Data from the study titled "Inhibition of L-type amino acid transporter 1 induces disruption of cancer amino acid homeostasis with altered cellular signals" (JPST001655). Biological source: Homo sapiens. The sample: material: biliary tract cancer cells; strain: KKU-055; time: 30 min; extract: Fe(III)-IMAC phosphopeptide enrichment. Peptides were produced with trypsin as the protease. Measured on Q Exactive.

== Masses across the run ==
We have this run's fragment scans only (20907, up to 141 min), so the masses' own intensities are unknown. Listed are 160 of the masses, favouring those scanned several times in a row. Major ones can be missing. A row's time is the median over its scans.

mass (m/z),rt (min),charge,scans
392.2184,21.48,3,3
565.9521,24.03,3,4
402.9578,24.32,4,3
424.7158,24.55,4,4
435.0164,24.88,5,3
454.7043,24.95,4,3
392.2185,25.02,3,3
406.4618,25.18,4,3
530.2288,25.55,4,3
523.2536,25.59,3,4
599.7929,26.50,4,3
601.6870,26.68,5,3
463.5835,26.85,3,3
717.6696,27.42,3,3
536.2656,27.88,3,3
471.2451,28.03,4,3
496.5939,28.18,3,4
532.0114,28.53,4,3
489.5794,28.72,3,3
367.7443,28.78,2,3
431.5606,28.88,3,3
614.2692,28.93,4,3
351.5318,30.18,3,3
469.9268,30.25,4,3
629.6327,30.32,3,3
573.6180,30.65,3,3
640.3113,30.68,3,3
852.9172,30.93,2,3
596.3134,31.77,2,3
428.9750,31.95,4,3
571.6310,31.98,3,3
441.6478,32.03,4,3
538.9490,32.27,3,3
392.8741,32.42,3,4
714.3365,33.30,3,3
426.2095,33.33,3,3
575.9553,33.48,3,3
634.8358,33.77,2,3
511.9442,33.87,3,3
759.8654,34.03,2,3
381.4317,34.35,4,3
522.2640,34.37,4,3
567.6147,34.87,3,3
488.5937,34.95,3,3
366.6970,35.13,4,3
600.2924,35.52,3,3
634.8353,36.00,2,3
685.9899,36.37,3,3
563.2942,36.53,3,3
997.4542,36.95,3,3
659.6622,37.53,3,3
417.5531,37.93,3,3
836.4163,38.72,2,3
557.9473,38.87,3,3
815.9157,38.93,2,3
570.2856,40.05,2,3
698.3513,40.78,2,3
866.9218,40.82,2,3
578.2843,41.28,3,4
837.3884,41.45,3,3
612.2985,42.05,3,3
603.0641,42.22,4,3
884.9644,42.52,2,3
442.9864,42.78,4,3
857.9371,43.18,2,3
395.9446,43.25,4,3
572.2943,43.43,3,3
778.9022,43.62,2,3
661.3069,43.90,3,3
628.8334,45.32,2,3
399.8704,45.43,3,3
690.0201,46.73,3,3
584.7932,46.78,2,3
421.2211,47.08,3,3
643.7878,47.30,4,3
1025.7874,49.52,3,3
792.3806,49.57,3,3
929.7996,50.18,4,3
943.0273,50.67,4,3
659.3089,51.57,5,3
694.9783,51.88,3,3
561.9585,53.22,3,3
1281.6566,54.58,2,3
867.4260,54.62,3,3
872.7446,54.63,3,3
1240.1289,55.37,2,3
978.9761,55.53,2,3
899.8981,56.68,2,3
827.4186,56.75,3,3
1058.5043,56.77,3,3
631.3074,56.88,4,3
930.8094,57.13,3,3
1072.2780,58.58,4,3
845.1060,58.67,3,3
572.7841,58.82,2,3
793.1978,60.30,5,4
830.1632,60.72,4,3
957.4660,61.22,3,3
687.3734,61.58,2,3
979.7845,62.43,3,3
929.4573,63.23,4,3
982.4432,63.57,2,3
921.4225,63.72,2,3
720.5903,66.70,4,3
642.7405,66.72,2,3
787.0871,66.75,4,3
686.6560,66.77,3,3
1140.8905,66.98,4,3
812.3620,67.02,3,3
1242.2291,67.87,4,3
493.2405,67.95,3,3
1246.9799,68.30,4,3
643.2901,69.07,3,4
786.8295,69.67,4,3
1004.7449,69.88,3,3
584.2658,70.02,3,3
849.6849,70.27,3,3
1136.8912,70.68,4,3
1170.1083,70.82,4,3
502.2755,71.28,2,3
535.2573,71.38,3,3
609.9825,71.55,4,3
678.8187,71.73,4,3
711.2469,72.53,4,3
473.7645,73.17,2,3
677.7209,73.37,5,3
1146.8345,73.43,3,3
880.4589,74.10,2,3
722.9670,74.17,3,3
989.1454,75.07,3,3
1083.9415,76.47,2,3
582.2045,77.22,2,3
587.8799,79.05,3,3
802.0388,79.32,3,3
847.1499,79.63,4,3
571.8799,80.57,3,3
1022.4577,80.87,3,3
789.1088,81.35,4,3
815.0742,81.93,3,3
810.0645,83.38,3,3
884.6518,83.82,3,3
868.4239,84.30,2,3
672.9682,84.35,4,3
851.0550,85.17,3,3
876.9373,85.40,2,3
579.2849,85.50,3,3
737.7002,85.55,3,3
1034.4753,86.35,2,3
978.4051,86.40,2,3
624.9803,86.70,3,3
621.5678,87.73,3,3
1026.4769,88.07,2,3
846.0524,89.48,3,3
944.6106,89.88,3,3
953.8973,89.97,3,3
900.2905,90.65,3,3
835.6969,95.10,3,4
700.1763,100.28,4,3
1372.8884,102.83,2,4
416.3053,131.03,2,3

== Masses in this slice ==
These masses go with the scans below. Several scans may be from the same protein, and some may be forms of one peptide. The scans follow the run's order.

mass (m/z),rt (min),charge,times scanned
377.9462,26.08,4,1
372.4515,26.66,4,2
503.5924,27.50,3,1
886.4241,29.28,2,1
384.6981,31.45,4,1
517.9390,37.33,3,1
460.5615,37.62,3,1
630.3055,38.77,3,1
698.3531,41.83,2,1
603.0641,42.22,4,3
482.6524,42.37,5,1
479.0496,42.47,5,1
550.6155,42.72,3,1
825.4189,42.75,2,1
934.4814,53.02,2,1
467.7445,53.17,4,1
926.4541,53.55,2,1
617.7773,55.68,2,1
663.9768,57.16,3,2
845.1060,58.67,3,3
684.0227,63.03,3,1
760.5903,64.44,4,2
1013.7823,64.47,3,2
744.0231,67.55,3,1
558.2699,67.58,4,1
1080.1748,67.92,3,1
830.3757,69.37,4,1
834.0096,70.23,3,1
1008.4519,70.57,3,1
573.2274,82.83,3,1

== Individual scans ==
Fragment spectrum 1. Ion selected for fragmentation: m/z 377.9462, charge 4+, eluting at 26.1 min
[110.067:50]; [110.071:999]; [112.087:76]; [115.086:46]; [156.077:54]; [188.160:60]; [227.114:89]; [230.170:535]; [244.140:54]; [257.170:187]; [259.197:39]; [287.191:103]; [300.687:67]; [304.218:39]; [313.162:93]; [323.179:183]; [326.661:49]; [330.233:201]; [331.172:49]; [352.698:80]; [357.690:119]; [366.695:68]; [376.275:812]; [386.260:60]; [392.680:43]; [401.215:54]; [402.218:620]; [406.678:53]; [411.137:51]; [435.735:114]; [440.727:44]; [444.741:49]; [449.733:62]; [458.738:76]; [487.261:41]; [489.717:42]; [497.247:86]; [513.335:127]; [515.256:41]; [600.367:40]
Rank 1: (tmt)-GDSRS(ph)PSHK(tmt) (prob. 95%)
From: Serine/arginine repetitive matrix protein 2 (SRRM2, Q9UQ35)
Fragment assignments:
110.071,imm(H)
376.275,y1+
402.218,b2+
230.170,intact tag
257.170,y2++
323.179,b4++
513.335,y2+
357.690,b5-H3PO4++
287.191,b1+
112.087,imm(R-NH3)
300.687,y3++
449.733,b7-H3PO4++
244.140,internal-SR
406.678,b5++
411.137,internal-SRS(ph)
489.717,b7-H2O++
600.367,y3+
259.197,a1+

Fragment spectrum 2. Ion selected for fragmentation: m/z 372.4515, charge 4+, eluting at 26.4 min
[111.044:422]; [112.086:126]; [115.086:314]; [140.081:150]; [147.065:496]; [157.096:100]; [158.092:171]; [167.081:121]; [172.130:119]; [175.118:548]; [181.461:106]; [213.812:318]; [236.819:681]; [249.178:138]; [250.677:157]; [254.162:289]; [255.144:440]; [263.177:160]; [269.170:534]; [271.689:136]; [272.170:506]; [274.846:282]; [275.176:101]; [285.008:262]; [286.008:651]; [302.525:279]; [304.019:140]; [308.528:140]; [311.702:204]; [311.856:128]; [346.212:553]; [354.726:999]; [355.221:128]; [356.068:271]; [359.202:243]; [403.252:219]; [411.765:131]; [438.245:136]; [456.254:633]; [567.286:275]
Rank 1: (tmt)-RRPS(ph)PQPSPR (prob. 99%)
From: Serine/arginine repetitive matrix protein 2 (SRRM2, Q9UQ35)
Fragment assignments:
354.726,b4-H3PO4++
456.254,y4+
175.118,y1+
272.170,y2+
255.144,y2-NH3+
213.812,b3+++
254.162,y2-H2O+
567.286,y5-NH3+
359.202,y3+
403.252,b5-H3PO4++
311.702,b3-NH3++
158.092,y1-NH3+
263.177,b2-NH3++
438.245,y4-H2O+
271.689,b2++
112.086,imm(R-NH3)
181.461,b2+++

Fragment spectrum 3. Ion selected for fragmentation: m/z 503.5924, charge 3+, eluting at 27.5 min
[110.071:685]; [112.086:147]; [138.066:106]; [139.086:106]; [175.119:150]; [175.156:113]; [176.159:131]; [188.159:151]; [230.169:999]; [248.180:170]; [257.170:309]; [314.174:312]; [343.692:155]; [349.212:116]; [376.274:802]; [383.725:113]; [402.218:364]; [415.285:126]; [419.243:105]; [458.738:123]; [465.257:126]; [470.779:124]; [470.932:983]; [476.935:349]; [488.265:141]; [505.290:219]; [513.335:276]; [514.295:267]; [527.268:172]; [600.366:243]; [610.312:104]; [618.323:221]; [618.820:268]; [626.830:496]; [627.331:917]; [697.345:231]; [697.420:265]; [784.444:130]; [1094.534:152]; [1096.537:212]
The same neutral mass as scan 1, at another charge. A modification may sit on another residue here, which would move the fragments between the two sites. The peaks in common include scan 1's b2+, y1+, y2+, y2++ and y3+.
Rank 1: (tmt)-GDS(ph)RSPSHK(tmt) (prob. 75%) or (tmt)-GDSRS(ph)PSHK(tmt) (prob. 20%)
From: Serine/arginine repetitive matrix protein 2 (SRRM2, Q9UQ35)
Fragment assignments for the first candidate:
230.169,intact tag
470.932,precursor-H3PO4+++
376.274,y1+
110.071,imm(H)
402.218,b2+
314.174,b4-H3PO4++
257.170,y2++
513.335,y2+
697.420,y4+
600.366,y3+
505.290,y7-H3PO4++
112.086,imm(R-NH3)
784.444,y5+
470.779,y6++
349.212,y4++
383.725,y5-H2O++

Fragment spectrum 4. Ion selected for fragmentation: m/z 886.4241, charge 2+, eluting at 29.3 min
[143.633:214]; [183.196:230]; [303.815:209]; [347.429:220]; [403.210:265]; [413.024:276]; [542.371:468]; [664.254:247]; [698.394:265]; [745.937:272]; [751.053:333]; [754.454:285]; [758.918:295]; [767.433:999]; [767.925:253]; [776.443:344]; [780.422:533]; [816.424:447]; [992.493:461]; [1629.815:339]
Rank 1: (tmt)-RRET(ph)PS(ph)PRPMR (prob. 90%)
From: Serine/arginine repetitive matrix protein 2 (SRRM2, Q9UQ35)
Fragment assignments:
542.371,b2+
754.454,b4-H3PO4+
403.210,y3+

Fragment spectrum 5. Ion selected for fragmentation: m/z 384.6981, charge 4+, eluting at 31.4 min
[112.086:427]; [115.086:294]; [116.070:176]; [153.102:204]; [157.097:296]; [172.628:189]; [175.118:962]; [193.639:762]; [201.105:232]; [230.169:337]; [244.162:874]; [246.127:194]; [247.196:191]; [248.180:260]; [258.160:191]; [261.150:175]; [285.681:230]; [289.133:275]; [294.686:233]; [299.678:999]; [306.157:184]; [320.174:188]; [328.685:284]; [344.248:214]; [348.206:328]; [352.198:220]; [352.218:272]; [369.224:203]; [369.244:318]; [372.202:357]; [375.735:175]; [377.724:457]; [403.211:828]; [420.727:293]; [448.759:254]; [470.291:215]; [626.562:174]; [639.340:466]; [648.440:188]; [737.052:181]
Rank 1: (tmt)-RET(ph)PSPRPMR (prob. 98%)
From: Serine/arginine repetitive matrix protein 2 (SRRM2, Q9UQ35)
Fragment assignments:
299.678,b3-H3PO4++
175.118,y1+
403.211,y3+
193.639,b1++
639.340,y5-NH3+
112.086,imm(R-NH3)
372.202,y6++
230.169,intact tag
348.206,b4-H3PO4++
420.727,y7++
328.685,y5++
289.133,y2-NH3+
258.160,b2++
320.174,y5-NH3++
306.157,y2+

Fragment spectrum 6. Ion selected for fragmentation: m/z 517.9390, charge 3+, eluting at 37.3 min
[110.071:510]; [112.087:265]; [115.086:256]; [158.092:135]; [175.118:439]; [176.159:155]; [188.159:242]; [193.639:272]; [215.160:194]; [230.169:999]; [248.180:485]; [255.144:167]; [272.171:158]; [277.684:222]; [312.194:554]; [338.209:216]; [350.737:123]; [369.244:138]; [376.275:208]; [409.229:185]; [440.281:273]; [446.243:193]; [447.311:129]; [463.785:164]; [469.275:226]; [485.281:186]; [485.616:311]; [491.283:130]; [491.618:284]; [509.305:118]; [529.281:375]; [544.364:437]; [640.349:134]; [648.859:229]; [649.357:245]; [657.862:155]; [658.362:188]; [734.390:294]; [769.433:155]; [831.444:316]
Rank 1: (tmt)-RAPS(ph)PPVEHPR (prob. 99%)
From: Proline and serine-rich protein 2 (PROSER2, Q86WR7)
Fragment assignments:
230.169,intact tag
312.194,b4-H3PO4++
110.071,imm(H)
175.118,y1+
831.444,y7+
485.616,precursor-H3PO4+++ iso1
734.390,y6+
440.281,b2-NH3+
193.639,b1++
112.087,imm(R-NH3)
277.684,b3++
485.281,precursor-H3PO4+++
409.229,y3+
255.144,y2-NH3+
272.171,y2+
158.092,y1-NH3+

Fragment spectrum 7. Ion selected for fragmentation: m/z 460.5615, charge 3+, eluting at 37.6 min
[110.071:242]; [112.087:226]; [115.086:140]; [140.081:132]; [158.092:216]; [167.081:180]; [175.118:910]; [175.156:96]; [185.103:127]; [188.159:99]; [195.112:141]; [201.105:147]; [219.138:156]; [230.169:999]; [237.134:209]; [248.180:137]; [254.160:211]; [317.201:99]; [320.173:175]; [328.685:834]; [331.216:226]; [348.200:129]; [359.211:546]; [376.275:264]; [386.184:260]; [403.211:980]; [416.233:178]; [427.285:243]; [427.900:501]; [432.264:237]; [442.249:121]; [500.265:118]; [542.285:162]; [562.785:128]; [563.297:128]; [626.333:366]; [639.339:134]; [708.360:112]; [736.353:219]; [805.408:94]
Against scan 5, this peptide measures about 156.10 Da lighter. The peaks in common include that scan's y1+, y3+ and y5++.
Rank 1: (tmt)-ETPS(ph)PRPMR (prob. 85%) or (tmt)-ET(ph)PSPRPMR (prob. 15%)
From: Serine/arginine repetitive matrix protein 2 (SRRM2, Q9UQ35)
Fragment assignments for the first candidate:
230.169,intact tag
403.211,y3+
175.118,y1+
328.685,y5++
359.211,b1+
427.900,precursor-H3PO4+++
626.333,b4-H3PO4+
386.184,y3-NH3+
432.264,a2+
112.087,imm(R-NH3)
331.216,a1+
158.092,y1-NH3+
254.160,internal-PR
320.173,y5-NH3++
542.285,y4-NH3+
639.339,y5-NH3+
442.249,b2-H2O+

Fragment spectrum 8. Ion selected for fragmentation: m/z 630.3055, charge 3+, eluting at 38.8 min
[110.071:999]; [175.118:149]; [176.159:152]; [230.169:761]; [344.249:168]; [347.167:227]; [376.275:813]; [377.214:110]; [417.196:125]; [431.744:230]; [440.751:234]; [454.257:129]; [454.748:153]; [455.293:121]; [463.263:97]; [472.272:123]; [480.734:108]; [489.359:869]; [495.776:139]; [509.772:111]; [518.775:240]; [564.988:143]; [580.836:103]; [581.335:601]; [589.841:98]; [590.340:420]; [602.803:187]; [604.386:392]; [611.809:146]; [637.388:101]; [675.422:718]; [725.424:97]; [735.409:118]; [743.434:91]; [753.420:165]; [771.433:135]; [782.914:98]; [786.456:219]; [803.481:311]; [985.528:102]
Rank 1: (tmt)-RS(ph)AS(ph)ASHQADIK(tmt) (prob. 95%)
From: Delta(14)-sterol reductase LBR (LBR, Q14739)
Fragment assignments:
110.071,imm(H)
489.359,y2+
376.275,y1+
230.169,intact tag
675.422,y4+
604.386,y3+
803.481,y5+
347.167,b4-H3PO4++
786.456,y5-NH3+
455.293,b2-H3PO4+

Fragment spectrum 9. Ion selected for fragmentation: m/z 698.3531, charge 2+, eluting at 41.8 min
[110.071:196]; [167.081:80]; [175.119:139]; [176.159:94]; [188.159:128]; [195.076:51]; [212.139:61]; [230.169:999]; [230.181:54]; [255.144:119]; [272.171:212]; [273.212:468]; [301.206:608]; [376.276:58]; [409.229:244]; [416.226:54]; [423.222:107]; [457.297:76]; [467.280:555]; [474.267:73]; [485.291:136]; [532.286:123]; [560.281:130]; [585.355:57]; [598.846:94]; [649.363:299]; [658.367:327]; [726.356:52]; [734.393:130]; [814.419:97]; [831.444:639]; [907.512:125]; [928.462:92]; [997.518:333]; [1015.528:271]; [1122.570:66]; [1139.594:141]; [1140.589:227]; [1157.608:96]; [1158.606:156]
Against scan 6, this peptide measures about 156.10 Da lighter. Shared peaks include scan 6's y1+, y2+, y3+, y6+ and y7+.
Rank 1: (tmt)-APS(ph)PPVEHPR (prob. 99%)
From: Proline and serine-rich protein 2 (PROSER2, Q86WR7)
Fragment assignments:
230.169,intact tag
831.444,y7+
301.206,b1+
467.280,b3-H3PO4+
273.212,a1+
997.518,y9-H3PO4+
649.363,precursor-H3PO4++
409.229,y3+
272.171,y2+
110.071,imm(H)
175.119,y1+
560.281,internal-PPVEH
734.393,y6+
255.144,y2-NH3+
423.222,internal-PPVE
814.419,y7-NH3+
416.226,y7++

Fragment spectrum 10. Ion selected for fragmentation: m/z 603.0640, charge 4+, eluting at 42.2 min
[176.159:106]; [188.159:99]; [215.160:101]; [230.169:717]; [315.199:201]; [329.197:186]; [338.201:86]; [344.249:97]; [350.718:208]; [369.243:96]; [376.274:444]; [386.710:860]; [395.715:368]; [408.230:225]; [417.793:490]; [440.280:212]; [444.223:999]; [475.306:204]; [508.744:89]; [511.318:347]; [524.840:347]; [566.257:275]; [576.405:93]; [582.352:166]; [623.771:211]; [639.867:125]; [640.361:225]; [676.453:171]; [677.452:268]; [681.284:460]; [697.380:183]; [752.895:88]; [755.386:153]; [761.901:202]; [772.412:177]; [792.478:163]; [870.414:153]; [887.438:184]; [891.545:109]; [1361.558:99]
Rank 1: (tmt)-RAAEDDEDDDVDTK(tmt)K(tmt) (prob. 99%)
From: Prothymosin alpha (PTMA, P06454)
Fragment assignments:
444.223,b6++
386.710,b5++
230.169,intact tag
417.793,y3++
681.284,b10++
376.274,y1+
511.318,b3-NH3+
524.840,y5++
566.257,b8++
640.361,b4-NH3+
440.280,b2-NH3+
623.771,b9++
475.306,y4++
761.901,y9++
329.197,b4++
887.438,b6+
697.380,y8++
772.412,b5+
582.352,y6++
755.386,b5-NH3+
870.414,b6-NH3+
639.867,y7++
1361.558,b10+
508.744,b7++
752.895,y9-H2O++

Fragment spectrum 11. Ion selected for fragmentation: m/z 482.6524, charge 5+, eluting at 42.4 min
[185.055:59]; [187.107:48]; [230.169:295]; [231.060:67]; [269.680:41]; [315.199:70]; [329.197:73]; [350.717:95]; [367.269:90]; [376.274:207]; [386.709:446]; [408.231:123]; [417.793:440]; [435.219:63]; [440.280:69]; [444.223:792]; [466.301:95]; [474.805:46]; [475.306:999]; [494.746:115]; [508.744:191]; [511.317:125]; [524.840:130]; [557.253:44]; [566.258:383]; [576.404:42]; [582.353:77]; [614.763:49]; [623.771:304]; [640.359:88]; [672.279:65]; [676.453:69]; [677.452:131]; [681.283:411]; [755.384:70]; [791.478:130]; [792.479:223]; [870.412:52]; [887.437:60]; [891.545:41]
The same neutral mass as scan 10, at another charge and at about the same time. The peaks in common include that scan's b8++, b9++, b10++, y1+, y3++, y4++, y5++ and y6++.
Rank 1: (tmt)-RAAEDDEDDDVDTK(tmt)K(tmt) (prob. 99%)
From: Prothymosin alpha (PTMA, P06454)
Fragment assignments:
475.306,y4++
444.223,b6++
386.709,b5++
417.793,y3++
681.283,b10++
566.258,b8++
623.771,b9++
230.169,intact tag
376.274,y1+
508.744,b7++
524.840,y5++
511.317,b3-NH3+
466.301,y4-H2O++
367.269,y2++
640.359,b4-NH3+
582.353,y6++
329.197,b4++
755.384,b5-NH3+
440.280,b2-NH3+
231.060,internal-DD
672.279,b10-H2O++
435.219,b6-H2O++
887.437,b6+
870.412,b6-NH3+
614.763,b9-H2O++
557.253,b8-H2O++

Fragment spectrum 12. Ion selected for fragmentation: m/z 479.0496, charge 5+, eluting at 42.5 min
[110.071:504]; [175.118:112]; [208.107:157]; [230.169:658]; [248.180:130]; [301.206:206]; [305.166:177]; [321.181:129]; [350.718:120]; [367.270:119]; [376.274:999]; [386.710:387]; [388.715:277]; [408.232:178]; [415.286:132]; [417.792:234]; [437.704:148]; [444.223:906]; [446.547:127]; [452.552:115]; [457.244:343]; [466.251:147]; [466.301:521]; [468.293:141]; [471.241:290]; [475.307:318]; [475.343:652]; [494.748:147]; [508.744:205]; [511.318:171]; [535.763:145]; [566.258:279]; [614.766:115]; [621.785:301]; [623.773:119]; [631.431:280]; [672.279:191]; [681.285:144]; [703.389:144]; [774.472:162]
Rank 1: (tmt)-RAAEDDEDD(-h2o)DVDTK(tmt)K(tmt) (prob. 35%) or (tmt)-RAAEDDEDDD(-h2o)VDTK(tmt)K(tmt) (prob. 25%) or (tmt)-RAAEDDEDDDVD(-h2o)TK(tmt)K(tmt) (prob. 15%) or (tmt)-RAAEDDEDDDVDT(-h2o)K(tmt)K(tmt) (prob. 5%)
From: Prothymosin alpha (PTMA, P06454)
Fragment assignments for the first candidate:
376.274,y1+
444.223,b6++
230.169,intact tag
466.301,y4-H2O++
386.710,b5++
475.307,y4++
566.258,b8++
417.792,y3++
508.744,b7++
672.279,b10++
511.318,b3-NH3+
367.270,y2++
614.766,b9++

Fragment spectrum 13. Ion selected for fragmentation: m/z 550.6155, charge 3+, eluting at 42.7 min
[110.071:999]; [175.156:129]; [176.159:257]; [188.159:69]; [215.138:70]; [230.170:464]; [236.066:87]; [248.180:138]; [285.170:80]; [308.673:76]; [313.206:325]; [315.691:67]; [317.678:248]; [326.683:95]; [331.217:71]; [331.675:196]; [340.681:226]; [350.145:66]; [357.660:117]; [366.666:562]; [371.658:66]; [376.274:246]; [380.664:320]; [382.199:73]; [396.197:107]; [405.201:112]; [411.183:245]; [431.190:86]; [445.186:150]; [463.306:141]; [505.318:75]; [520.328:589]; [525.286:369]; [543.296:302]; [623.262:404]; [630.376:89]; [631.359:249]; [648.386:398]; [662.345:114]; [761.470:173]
Rank 1: (tmt)-T(ph)PDHEIQGSK(tmt) (prob. 99%)
From: Myotilin (MYOT, Q9UBF9)
Fragment assignments:
110.071,imm(H)
520.328,y3+
230.170,intact tag
623.262,b3+
648.386,y4+
525.286,b3-H3PO4+
380.664,b4++
631.359,y4-NH3+
376.274,y1+
411.183,b1+
331.675,b4-H3PO4++
761.470,y5+
445.186,b5++
463.306,y2+
662.345,b4-H3PO4+
396.197,b5-H3PO4++
630.376,y4-H2O+
315.691,y4-H2O++
371.658,b4-H2O++
350.145,internal-PDH

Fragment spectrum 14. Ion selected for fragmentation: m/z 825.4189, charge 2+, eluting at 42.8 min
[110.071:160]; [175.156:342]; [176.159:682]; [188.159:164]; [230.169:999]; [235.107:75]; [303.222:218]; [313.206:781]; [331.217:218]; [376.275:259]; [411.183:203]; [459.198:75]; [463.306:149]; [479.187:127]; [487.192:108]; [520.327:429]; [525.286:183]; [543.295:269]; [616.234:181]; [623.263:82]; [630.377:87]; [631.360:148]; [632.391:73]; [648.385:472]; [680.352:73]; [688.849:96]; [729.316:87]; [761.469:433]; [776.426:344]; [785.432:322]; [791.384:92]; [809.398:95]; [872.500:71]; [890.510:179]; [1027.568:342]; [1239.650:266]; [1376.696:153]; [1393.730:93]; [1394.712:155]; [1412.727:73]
The same neutral mass as scan 13, at another charge and at about the same time. Recurring here: that scan's b1+, b3+, y1+, y2+, y3+, y4+ and y5+.
Rank 1: (tmt)-T(ph)PDHEIQGSK(tmt) (prob. 99%)
From: Myotilin (MYOT, Q9UBF9)
Fragment assignments:
230.169,intact tag
648.385,y4+
761.469,y5+
520.327,y3+
776.426,precursor-H3PO4++
1027.568,y7+
1239.650,y9+
376.275,y1+
411.183,b1+
525.286,b3-H3PO4+
890.510,y6+
110.071,imm(H)
463.306,y2+
631.360,y4-NH3+
479.187,internal-PDHE
791.384,b5-H3PO4+
630.377,y4-H2O+
623.263,b3+
872.500,y6-H2O+

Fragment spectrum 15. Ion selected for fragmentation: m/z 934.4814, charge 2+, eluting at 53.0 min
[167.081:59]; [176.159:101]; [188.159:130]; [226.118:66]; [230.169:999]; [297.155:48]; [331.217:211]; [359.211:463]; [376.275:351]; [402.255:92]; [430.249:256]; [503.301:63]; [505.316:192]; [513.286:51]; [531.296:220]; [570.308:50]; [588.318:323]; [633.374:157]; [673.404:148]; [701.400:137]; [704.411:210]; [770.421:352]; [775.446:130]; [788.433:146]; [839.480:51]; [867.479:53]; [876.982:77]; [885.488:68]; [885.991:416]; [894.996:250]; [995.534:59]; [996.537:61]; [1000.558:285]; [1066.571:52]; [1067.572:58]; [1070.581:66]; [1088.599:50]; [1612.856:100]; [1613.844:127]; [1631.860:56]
Rank 1: (tmt)-EATGLS(ph)PQAAQEK(tmt) (prob. 99%)
From: Zinc finger protein with KRAB and SCAN domains 1 (ZKSCAN1, P17029)
Fragment assignments:
230.169,intact tag
359.211,b1+
770.421,b6-H3PO4+
376.275,y1+
588.318,b4+
1000.558,y7+
430.249,b2+
531.296,b3+
331.217,a1+
704.411,y4+
505.316,y2+
633.374,y3+
673.404,a5+
701.400,b5+
775.446,y5+
402.255,a2+
885.488,precursor-H3PO4++
226.118,internal-PQ
503.301,a3+
996.537,b8-H3PO4+ iso1
995.534,b8-H3PO4+
1067.572,b9-H3PO4+ iso1
867.479,b7-H3PO4+
1066.571,b9-H3PO4+
513.286,b3-H2O+
570.308,b4-H2O+
297.155,internal-PQA

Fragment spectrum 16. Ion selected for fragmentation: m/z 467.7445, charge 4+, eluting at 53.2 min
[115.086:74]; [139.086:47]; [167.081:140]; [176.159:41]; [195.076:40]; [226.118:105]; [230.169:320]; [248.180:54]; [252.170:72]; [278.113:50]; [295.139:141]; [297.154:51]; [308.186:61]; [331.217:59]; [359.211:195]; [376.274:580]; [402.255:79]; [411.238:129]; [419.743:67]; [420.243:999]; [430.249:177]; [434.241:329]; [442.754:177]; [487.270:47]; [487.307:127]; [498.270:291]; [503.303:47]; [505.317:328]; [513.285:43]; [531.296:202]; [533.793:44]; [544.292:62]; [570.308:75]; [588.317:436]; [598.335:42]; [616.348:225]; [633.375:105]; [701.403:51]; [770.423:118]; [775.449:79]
Same neutral mass as scan 15, in a different charge state and at about the same time. The peaks in common include that scan's b2+, b3+, b4+, b5+, y1+, y2+, y3+ and y5+.
Rank 1: (tmt)-EATGLS(ph)PQAAQEK(tmt) (prob. 99%)
From: Zinc finger protein with KRAB and SCAN domains 1 (ZKSCAN1, P17029)
Fragment assignments:
376.274,y1+
588.317,b4+
505.317,y2+
230.169,intact tag
616.348,y3-NH3+
531.296,b3+
359.211,b1+
430.249,b2+
487.307,y2-H2O+
770.423,b6-H3PO4+
633.375,y3+
226.118,internal-PQ
402.255,a2+
775.449,y5+
570.308,b4-H2O+
308.186,y3-H2O++
331.217,a1+
297.154,internal-PQA
701.403,b5+
503.303,a3+
513.285,b3-H2O+

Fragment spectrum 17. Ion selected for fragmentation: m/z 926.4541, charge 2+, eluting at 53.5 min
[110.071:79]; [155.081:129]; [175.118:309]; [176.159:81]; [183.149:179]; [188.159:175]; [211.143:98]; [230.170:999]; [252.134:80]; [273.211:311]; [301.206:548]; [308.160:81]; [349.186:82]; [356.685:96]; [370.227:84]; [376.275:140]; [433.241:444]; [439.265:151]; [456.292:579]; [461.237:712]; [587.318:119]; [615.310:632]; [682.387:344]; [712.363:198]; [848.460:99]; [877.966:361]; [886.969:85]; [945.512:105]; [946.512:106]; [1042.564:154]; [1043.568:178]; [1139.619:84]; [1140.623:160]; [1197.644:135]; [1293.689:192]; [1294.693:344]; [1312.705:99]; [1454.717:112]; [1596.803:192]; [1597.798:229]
Rank 1: (tmt)-AC(cam)PGPPPPS(ph)PEPLAR (prob. 99%)
From: Bcl-2-like protein 12 (BCL2L12, Q9HB09)
Fragment assignments:
230.170,intact tag
461.237,b2+
615.310,b4+
456.292,y4+
301.206,b1+
433.241,a2+
682.387,y6+
273.211,a1+
175.118,y1+
712.363,b5+
1293.689,y13-H3PO4+
183.149,internal-PL-CO
1043.568,y10-H3PO4+ iso1
1042.564,y10-H3PO4+
439.265,y4-NH3+
155.081,internal-PG
587.318,a4+
946.512,y9-H3PO4+ iso1
945.512,y9-H3PO4+
848.460,y8-H3PO4+
211.143,internal-PL
1139.619,y11-H3PO4+
349.186,internal-PGPP
252.134,internal-PGP

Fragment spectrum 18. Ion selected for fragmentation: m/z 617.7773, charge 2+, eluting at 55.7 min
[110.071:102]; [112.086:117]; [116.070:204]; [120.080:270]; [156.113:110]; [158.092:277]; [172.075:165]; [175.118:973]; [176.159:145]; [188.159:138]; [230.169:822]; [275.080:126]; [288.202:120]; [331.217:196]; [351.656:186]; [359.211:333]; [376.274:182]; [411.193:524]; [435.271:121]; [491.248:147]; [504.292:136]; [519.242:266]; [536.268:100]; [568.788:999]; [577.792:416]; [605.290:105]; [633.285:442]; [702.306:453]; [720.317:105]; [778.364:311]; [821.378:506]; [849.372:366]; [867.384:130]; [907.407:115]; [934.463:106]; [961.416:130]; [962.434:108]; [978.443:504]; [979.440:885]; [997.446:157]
Rank 1: (tmt)-EC(cam)NS(ph)FLR (prob. 99%)
From: Pro-neuregulin-1, membrane-bound isoform (NRG1, Q02297)
Fragment assignments:
568.788,precursor-H3PO4++
175.118,y1+
230.169,intact tag
702.306,b4-H3PO4+
633.285,b3+
849.372,b5-H3PO4+
359.211,b1+
778.364,y6-H3PO4+
158.092,y1-NH3+
120.080,imm(F)
519.242,b2+
331.217,a1+
491.248,a2+
504.292,y4-H3PO4+
275.080,internal-C(cam)N
435.271,y3+
288.202,y2+
112.086,imm(R-NH3)
605.290,a3+

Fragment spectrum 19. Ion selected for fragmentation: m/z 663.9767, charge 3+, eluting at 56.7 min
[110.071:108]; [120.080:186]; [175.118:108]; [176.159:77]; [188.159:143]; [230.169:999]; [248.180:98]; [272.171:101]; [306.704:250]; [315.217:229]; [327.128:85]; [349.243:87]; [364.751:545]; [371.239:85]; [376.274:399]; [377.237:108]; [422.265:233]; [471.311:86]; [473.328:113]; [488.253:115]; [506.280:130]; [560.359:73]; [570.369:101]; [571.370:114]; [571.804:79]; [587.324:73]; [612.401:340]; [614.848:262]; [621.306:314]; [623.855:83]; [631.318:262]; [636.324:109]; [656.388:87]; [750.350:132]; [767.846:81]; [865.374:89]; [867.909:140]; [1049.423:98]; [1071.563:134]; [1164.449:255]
Rank 1: (tmt)-FEDEDS(ph)DDVPRK(tmt) (prob. 99%)
From: RNA-binding protein 25 (RBM25, P49756)
Fragment assignments:
230.169,intact tag
364.751,y4++
376.274,y1+
612.401,y3-NH3+
621.306,b3+
631.318,precursor-H3PO4+++
1164.449,b8-H3PO4+
306.704,y3-NH3++
422.265,y5++
315.217,y3++
120.080,imm(F)
750.350,b4+
506.280,b2+
636.324,y9-H3PO4++
377.237,b1+
1049.423,b7-H3PO4+
865.374,b5+
349.243,a1+
571.804,y8-H3PO4++

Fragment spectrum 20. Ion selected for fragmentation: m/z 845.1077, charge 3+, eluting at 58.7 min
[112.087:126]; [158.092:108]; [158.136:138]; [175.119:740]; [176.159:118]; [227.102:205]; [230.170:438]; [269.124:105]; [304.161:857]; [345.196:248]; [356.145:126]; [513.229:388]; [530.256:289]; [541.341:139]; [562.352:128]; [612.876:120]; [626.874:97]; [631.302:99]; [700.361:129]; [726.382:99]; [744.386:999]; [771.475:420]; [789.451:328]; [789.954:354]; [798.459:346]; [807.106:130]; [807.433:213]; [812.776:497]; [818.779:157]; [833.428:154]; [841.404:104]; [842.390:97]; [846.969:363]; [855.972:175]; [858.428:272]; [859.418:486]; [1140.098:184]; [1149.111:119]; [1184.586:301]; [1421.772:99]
Rank 1: (tmt)-DK(tmt)S(ph)PVREPIDNLTPEER (prob. 99%)
From: RNA-binding protein 39 (RBM39, Q14498)
Fragment assignments:
744.386,y6+
304.161,y2+
175.119,y1+
230.170,intact tag
771.475,b3-H3PO4+
513.229,y4-NH3+
789.954,b10-H3PO4++ iso1
789.451,b10-H3PO4++
530.256,y4+
858.428,y7+
345.196,b1+
227.102,internal-EP
562.352,b6-H3PO4++
112.087,imm(R-NH3)
356.145,internal-PEE
158.092,y1-NH3+
841.404,y7-NH3+
726.382,y6-H2O+
631.302,y5+
626.874,b7-H3PO4++

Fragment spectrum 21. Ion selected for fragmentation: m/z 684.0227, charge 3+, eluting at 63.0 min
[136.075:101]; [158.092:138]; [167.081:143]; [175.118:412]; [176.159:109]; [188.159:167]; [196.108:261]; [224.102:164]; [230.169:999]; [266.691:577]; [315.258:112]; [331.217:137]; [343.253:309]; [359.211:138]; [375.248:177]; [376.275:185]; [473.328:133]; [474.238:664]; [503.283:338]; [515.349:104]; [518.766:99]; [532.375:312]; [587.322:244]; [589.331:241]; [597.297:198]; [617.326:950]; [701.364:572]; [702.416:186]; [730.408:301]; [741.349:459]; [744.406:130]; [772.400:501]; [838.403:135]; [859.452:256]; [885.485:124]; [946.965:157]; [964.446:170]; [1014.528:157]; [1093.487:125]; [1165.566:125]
Rank 1: (tmt)-EDINAIEMEEDK(tmt)R (prob. 99%)
From: RNA-binding protein 25 (RBM25, P49756)
Fragment assignments:
230.169,intact tag
474.238,b2+
266.691,y2++
701.364,b4+
772.400,b5+
175.118,y1+
532.375,y2+
587.322,b3+
1014.528,b7+
359.211,b1+
158.092,y1-NH3+
331.217,a1+
744.406,a5+
1165.566,y7+
885.485,b6+
515.349,y2-NH3+
518.766,y6++

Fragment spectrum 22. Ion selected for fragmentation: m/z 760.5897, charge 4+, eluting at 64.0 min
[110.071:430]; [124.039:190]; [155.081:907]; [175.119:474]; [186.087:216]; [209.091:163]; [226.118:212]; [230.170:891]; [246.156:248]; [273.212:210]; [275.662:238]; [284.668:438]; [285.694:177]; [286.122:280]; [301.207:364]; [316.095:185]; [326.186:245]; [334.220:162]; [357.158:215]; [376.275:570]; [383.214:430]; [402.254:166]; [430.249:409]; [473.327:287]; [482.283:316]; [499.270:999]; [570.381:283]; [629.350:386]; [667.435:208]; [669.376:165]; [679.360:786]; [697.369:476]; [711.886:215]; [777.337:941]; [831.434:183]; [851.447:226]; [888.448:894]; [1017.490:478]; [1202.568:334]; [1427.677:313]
Rank 1: (tmt)-AES(ph)PTPGM(ox)AQGMEPGAGQEGAMFVHAR (prob. 98%)
From: Vacuolar fusion protein MON1 homolog A (MON1A, Q86VX9)
Fragment assignments:
499.270,b3-H3PO4+
777.337,b5-H2O+
155.081,internal-PG
888.448,y8+
230.170,intact tag
1017.490,y9+
697.369,b5-H3PO4+
175.119,y1+
110.071,imm(H)
383.214,y3+
430.249,b2+
629.350,y5+
301.207,b1+
1202.568,y11+
482.283,y4+
1427.677,y14+
246.156,y2+
851.447,b7-H3PO4+
186.087,internal-QG
226.118,internal-PGA
273.212,a1+
831.434,y7+
402.254,a2+

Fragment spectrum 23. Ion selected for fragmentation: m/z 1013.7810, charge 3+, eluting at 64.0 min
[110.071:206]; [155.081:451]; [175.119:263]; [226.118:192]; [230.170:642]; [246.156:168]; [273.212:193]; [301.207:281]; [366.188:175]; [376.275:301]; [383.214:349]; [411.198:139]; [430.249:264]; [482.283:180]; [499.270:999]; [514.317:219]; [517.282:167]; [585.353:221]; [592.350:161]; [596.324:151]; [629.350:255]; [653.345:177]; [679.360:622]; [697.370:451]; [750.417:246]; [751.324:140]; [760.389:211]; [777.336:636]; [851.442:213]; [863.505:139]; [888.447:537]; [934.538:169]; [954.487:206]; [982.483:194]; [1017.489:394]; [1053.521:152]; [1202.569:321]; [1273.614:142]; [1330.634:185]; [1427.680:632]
Same neutral mass as scan 22, at another charge and at about the same time. A modification may sit on another residue here, which would move the fragments between the two sites. The peaks in common include that scan's y2+, y3+, y4+, y5+, y8+, y9+, y11+ and y14+.
Rank 1: (tmt)-AES(ph)PTPGMAQGM(ox)EPGAGQEGAMFVHAR (prob. 75%) or (tmt)-AESPT(ph)PGMAQGM(ox)EPGAGQEGAMFVHAR (prob. 20%)
From: Vacuolar fusion protein MON1 homolog A (MON1A, Q86VX9)
Fragment assignments for the first candidate:
499.270,b3-H3PO4+
230.170,intact tag
777.336,b5-H2O+
1427.680,y14+
888.447,y8+
155.081,internal-PG
697.370,b5-H3PO4+
1017.489,y9+
383.214,y3+
1202.569,y11+
301.207,b1+
430.249,b2+
175.119,y1+
629.350,y5+
851.442,b7-H3PO4+
760.389,y6+
110.071,imm(H)
982.483,b8-H3PO4+
273.212,a1+
226.118,internal-PGA
1330.634,y13+
482.283,y4+
366.188,y3-NH3+
246.156,y2+
1053.521,b9-H3PO4+
596.324,b4-H3PO4+
1273.614,y12+
411.198,internal-PGAGQ

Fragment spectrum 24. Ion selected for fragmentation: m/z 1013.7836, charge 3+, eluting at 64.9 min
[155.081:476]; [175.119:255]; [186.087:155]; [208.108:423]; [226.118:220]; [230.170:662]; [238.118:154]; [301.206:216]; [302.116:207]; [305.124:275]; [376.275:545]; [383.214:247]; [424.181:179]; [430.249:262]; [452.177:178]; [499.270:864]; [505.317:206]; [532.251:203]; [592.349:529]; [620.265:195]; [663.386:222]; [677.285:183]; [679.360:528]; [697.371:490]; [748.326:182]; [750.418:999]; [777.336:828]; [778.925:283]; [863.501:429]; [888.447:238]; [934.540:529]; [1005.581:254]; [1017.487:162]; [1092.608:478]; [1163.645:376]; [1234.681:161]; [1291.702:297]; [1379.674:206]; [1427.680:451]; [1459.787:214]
Same neutral mass as scan 22, in a different charge state. Recurring here: that scan's b1+, b2+, y1+, y3+, y8+, y9+ and y14+.
Rank 1: (tmt)-AES(ph)PTPGM(ox)AQGMEPGAGQEGAMFVHAR (prob. 90%)
From: Vacuolar fusion protein MON1 homolog A (MON1A, Q86VX9)
Fragment assignments:
499.270,b3-H3PO4+
777.336,b5-H2O+
230.170,intact tag
697.371,b5-H3PO4+
1427.680,y14+
430.249,b2+
175.119,y1+
383.214,y3+
888.447,y8+
226.118,internal-PGA
301.206,b1+
302.116,internal-PGM(ox)
1017.487,y9+
186.087,internal-GAG

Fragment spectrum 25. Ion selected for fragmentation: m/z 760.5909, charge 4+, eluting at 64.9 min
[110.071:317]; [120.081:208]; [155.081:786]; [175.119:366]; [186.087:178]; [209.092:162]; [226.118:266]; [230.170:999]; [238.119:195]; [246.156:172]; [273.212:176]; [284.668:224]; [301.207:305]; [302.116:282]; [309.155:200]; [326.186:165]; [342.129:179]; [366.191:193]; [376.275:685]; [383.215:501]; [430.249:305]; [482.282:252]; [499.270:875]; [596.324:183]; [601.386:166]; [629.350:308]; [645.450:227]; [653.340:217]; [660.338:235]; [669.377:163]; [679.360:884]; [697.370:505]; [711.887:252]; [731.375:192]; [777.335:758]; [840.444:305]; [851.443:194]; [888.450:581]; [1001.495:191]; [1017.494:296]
Same precursor as scan 22. A modification may sit on another residue here, which would move the fragments between the two sites. Shared peaks include scan 22's b2+, y1+, y2+, y3+, y4+, y5+, y8+ and y9+.
Rank 1: (tmt)-AES(ph)PTPGMAQGM(ox)EPGAGQEGAMFVHAR (prob. 50%) or (tmt)-AES(ph)PTPGM(ox)AQGMEPGAGQEGAMFVHAR (prob. 45%)
From: Vacuolar fusion protein MON1 homolog A (MON1A, Q86VX9)
Fragment assignments for the first candidate:
230.170,intact tag
499.270,b3-H3PO4+
155.081,internal-PG
777.335,b5-H2O+
888.450,y8+
697.370,b5-H3PO4+
383.215,y3+
175.119,y1+
110.071,imm(H)
629.350,y5+
301.207,b1+
430.249,b2+
1017.494,y9+
226.118,internal-PGA
482.282,y4+
120.081,imm(F)
851.443,b7-H3PO4+
366.191,y3-NH3+
596.324,b4-H3PO4+
186.087,internal-QG
273.212,a1+
246.156,y2+

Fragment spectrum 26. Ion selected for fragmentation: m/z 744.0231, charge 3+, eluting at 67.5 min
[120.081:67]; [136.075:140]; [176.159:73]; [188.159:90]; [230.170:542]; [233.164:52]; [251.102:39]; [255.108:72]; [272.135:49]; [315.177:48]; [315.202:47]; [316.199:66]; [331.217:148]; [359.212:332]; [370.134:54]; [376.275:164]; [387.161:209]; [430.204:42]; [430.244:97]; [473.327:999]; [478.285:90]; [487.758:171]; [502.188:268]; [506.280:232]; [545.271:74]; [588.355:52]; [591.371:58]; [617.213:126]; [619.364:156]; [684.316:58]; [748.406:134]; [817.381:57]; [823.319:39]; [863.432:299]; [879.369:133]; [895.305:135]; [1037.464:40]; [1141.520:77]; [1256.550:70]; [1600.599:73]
Rank 1: (tmt)-EFLEDYDDDRDDPK(tmt) (prob. 99%)
From: RNA-binding protein 25 (RBM25, P49756)
Fragment assignments:
473.327,y2+
230.170,intact tag
359.212,b1+
863.432,b5+
502.188,internal-DDDR
506.280,b2+
387.161,internal-DDR
487.758,y6++
376.275,y1+
619.364,b3+
331.217,a1+
136.075,imm(Y)
748.406,b4+
879.369,b12++
430.244,y5++
478.285,a2+
1141.520,b7+
545.271,y7++
1256.550,b8+
120.081,imm(F)
591.371,a3+
684.316,y9++
588.355,y3+
272.135,internal-DR

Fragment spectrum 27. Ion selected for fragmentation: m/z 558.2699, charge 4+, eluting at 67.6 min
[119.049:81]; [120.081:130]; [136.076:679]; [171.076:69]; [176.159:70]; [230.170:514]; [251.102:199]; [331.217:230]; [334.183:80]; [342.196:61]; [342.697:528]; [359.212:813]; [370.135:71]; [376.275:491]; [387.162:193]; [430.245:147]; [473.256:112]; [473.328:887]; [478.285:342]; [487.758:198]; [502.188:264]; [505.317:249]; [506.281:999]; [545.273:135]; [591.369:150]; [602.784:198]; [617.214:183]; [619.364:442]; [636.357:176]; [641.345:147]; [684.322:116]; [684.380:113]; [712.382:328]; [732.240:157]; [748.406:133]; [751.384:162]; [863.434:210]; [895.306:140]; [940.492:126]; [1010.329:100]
The same neutral mass as scan 26, in a different charge state and at about the same time. Shared peaks include that scan's b4+, b5+, y1+, y2+, y5++, y6++, y7++ and y9++.
Rank 1: (tmt)-EFLEDYDDDRDDPK(tmt) (prob. 99%)
From: RNA-binding protein 25 (RBM25, P49756)
Fragment assignments:
506.281,b2+
473.328,y2+
359.212,b1+
136.076,imm(Y)
230.170,intact tag
376.275,y1+
619.364,b3+
478.285,a2+
502.188,internal-DDDR
331.217,a1+
863.434,b5+
487.758,y6++
602.784,y8++
387.162,internal-DDR
591.369,a3+
430.245,y5++
545.273,y7++
748.406,b4+
120.081,imm(F)
684.322,y9++

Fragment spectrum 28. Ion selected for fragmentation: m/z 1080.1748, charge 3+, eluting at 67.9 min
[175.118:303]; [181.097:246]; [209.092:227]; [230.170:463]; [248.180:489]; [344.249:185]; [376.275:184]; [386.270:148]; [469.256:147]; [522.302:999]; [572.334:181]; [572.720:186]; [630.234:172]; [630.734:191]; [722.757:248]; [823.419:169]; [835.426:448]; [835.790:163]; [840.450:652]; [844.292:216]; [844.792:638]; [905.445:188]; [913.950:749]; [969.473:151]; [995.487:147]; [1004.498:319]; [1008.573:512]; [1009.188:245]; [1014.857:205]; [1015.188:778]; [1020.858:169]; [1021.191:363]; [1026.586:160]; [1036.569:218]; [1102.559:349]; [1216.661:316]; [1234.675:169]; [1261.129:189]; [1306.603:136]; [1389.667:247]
Rank 1: (tmt)-RGEAAGS(ph)PVPT(ph)PPRSPAQEEPTDFLSR (prob. 65%) or (tmt)-RGEAAGS(ph)PVPTPPRS(ph)PAQEEPTDFLSR (prob. 25%)
From: Bcl-2-like protein 12 (BCL2L12, Q9HB09)
Fragment assignments for the first candidate:
522.302,y4+
913.950,y16++
840.450,b7-H3PO4+
230.170,intact tag
835.426,y7+
175.118,y1+
1389.667,y12+
1036.569,b9-H3PO4+
905.445,y16-NH3++
572.334,b3+
386.270,b1+
469.256,b8-H3PO4++

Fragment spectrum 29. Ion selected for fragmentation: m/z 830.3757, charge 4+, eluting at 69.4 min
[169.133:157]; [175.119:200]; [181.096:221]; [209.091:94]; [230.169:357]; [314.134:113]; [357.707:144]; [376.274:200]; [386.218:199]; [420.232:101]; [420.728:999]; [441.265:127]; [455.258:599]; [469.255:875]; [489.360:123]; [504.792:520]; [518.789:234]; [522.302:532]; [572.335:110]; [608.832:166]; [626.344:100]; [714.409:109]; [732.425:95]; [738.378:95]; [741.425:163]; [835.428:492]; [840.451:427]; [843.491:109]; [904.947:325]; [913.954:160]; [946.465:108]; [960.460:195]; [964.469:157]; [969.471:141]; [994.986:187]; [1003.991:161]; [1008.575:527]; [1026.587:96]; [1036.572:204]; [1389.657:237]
Rank 1: (tmt)-RGEAAGS(ph)PVPT(ph)PPRS(ph)PAQEEPTDFLSR (prob. 99%)
From: Bcl-2-like protein 12 (BCL2L12, Q9HB09)
Fragment assignments:
420.728,b7-H3PO4++
469.255,b8-H3PO4++
522.302,y4+
835.428,y7+
840.451,b7-H3PO4+
230.169,intact tag
904.947,y16-H3PO4++
1389.657,y12+
518.789,b9-H3PO4++
1036.572,b9-H3PO4+
175.119,y1+
386.218,b6++
964.469,y8+
357.707,b5++
314.134,internal-PTD
572.335,b3+
714.409,b5+
946.465,y8-H2O+
626.344,b4-NH3+
738.378,y6+

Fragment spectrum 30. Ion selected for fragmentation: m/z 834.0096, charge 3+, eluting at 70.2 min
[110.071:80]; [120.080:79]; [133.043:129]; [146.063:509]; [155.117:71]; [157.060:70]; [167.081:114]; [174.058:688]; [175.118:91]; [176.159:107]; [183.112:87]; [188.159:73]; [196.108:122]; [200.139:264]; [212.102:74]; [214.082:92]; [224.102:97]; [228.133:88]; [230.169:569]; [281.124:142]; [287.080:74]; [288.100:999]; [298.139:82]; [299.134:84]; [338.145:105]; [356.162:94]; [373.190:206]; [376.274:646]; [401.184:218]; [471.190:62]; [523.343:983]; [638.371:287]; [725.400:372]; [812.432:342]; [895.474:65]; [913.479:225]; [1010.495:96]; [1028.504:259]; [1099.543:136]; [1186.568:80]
Rank 1: (ac)-MNISGSSC(cam)GS(ph)PNSADTSSDFK(tmt) (prob. 65%) or (ac)-MNISGSS(ph)C(cam)GSPNSADTSSDFK(tmt) (prob. 10%) or (ac)-MNISGS(ph)SC(cam)GSPNSADTSSDFK(tmt) (prob. 10%) or (ac)-MNIS(ph)GSSC(cam)GSPNSADTSSDFK(tmt) (prob. 5%)
From: DNA endonuclease RBBP8 (RBBP8, Q99708)
Fragment assignments for the first candidate:
288.100,b2+
523.343,y2+
174.058,b1+
376.274,y1+
230.169,intact tag
146.063,a1+
725.400,y4+
812.432,y5+
638.371,y3+
200.139,internal-NI-CO
1028.504,y7+
913.479,y6+
401.184,b3+
373.190,a3+
281.124,internal-PNS-H2O
1099.543,y8+
133.043,imm(C(cam))
1010.495,y7-H2O+
228.133,internal-NI
299.134,internal-PNS
1186.568,y9+
120.080,imm(F)
212.102,internal-PN
895.474,y6-H2O+
471.190,b4-NH3+

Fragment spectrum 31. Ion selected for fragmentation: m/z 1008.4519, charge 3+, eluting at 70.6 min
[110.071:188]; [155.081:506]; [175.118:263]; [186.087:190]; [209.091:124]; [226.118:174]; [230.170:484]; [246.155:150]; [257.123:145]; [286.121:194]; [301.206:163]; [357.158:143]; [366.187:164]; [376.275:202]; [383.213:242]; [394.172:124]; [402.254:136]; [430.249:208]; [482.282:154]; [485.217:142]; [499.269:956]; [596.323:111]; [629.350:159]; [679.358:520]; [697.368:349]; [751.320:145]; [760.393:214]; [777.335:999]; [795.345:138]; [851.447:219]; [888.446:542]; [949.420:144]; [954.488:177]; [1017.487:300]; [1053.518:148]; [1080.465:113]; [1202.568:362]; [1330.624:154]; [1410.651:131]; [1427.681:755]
Compared with scan 24, the neutral mass is about 16.00 Da lighter. Recurring here: that scan's b1+, b2+, y1+, y3+, y8+, y9+ and y14+.
Rank 1: (tmt)-AES(ph)PTPGMAQGMEPGAGQEGAMFVHAR (prob. 99%)
From: Vacuolar fusion protein MON1 homolog A (MON1A, Q86VX9)
Fragment assignments:
777.335,b5-H2O+
499.269,b3-H3PO4+
1427.681,y14+
888.446,y8+
155.081,internal-PG
230.170,intact tag
1202.568,y11+
697.368,b5-H3PO4+
1017.487,y9+
175.118,y1+
383.213,y3+
851.447,b7-H3PO4+
760.393,y6+
430.249,b2+
286.121,internal-PGM
186.087,internal-QG
110.071,imm(H)
226.118,internal-PGA
366.187,y3-NH3+
301.206,b1+
629.350,y5+
1330.624,y13+
482.282,y4+
246.155,y2+
1053.518,b9-H3PO4+
257.123,internal-AQG
949.420,b7+
357.158,internal-PGMA
485.217,internal-PGMAQ
795.345,b5+
402.254,a2+
1410.651,y14-NH3+
1080.465,b8+
596.323,b4-H3PO4+

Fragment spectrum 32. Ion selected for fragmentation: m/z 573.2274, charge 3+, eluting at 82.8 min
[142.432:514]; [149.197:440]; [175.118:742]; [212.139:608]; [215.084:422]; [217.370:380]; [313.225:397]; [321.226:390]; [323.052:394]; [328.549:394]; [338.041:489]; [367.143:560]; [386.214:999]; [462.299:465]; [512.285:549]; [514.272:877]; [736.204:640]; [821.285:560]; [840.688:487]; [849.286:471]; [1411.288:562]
Rank 1: no reliable match

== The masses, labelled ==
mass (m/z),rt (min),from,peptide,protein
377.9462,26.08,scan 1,(tmt)-GDSRS(ph)PSHK(tmt),SRRM2
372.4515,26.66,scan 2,(tmt)-RRPS(ph)PQPSPR,SRRM2
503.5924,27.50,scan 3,(tmt)-GDS(ph)RSPSHK(tmt) (site uncertain),SRRM2
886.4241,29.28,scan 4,(tmt)-RRET(ph)PS(ph)PRPMR,SRRM2
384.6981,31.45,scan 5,(tmt)-RET(ph)PSPRPMR,SRRM2
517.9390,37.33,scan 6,(tmt)-RAPS(ph)PPVEHPR,PROSER2
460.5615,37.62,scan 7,(tmt)-ETPS(ph)PRPMR (site uncertain),SRRM2
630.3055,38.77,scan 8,(tmt)-RS(ph)AS(ph)ASHQADIK(tmt),LBR
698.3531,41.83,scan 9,(tmt)-APS(ph)PPVEHPR,PROSER2
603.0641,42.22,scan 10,(tmt)-RAAEDDEDDDVDTK(tmt)K(tmt),PTMA
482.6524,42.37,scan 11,(tmt)-RAAEDDEDDDVDTK(tmt)K(tmt),PTMA
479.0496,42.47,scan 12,(tmt)-RAAEDDEDD(-h2o)DVDTK(tmt)K(tmt) (site uncertain),PTMA
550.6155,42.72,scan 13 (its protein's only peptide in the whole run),(tmt)-T(ph)PDHEIQGSK(tmt),MYOT (rests on one peptide)
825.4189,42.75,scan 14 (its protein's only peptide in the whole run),(tmt)-T(ph)PDHEIQGSK(tmt),MYOT (rests on one peptide)
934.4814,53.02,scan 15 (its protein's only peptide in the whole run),(tmt)-EATGLS(ph)PQAAQEK(tmt),ZKSCAN1 (rests on one peptide)
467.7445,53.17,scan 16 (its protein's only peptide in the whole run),(tmt)-EATGLS(ph)PQAAQEK(tmt),ZKSCAN1 (rests on one peptide)
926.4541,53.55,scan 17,(tmt)-AC(cam)PGPPPPS(ph)PEPLAR,BCL2L12
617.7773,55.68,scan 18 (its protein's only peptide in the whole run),(tmt)-EC(cam)NS(ph)FLR,NRG1 (rests on one peptide)
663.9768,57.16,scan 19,(tmt)-FEDEDS(ph)DDVPRK(tmt),RBM25
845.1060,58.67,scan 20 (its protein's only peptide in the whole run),(tmt)-DK(tmt)S(ph)PVREPIDNLTPEER,RBM39 (rests on one peptide)
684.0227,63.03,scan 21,(tmt)-EDINAIEMEEDK(tmt)R,RBM25
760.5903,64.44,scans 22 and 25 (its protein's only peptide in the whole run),(tmt)-AES(ph)PTPGM(ox)AQGMEPGAGQEGAMFVHAR,MON1A (rests on one peptide)
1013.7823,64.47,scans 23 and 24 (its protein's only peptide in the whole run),(tmt)-AES(ph)PTPGM(ox)AQGMEPGAGQEGAMFVHAR,MON1A (rests on one peptide)
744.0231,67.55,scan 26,(tmt)-EFLEDYDDDRDDPK(tmt),RBM25
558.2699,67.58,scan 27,(tmt)-EFLEDYDDDRDDPK(tmt),RBM25
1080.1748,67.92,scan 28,(tmt)-RGEAAGS(ph)PVPT(ph)PPRSPAQEEPTDFLSR (site uncertain),BCL2L12
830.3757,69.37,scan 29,(tmt)-RGEAAGS(ph)PVPT(ph)PPRS(ph)PAQEEPTDFLSR,BCL2L12
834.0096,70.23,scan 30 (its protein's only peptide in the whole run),(ac)-MNISGSSC(cam)GS(ph)PNSADTSSDFK(tmt) (site uncertain),RBBP8 (rests on one peptide)
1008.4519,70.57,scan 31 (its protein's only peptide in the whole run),(tmt)-AES(ph)PTPGMAQGMEPGAGQEGAMFVHAR,MON1A (rests on one peptide)
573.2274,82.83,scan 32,unknown,-

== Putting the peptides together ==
- Scans 1, 2, 3, 4, 5 and 7: 5 peptides of Serine/arginine repetitive matrix protein 2 (SRRM2, Q9UQ35). These scans cover residues 2699-2708, 2725-2733 and 2735-2745 of its 2752 residues.
- Scans 6 and 9: 2 peptides of Proline and serine-rich protein 2 (PROSER2, Q86WR7). These scans cover residues 176-186 of its 435 residues.
- Scans 17, 28 and 29: 2 peptides of Bcl-2-like protein 12 (BCL2L12, Q9HB09). These scans cover residues 23-49 and 181-195 of its 250 residues.
- Scans 19, 21, 26 and 27: 3 peptides of RNA-binding protein 25 (RBM25, P49756). These scans cover residues 262-274, 498-511 and 698-709 of its 843 residues.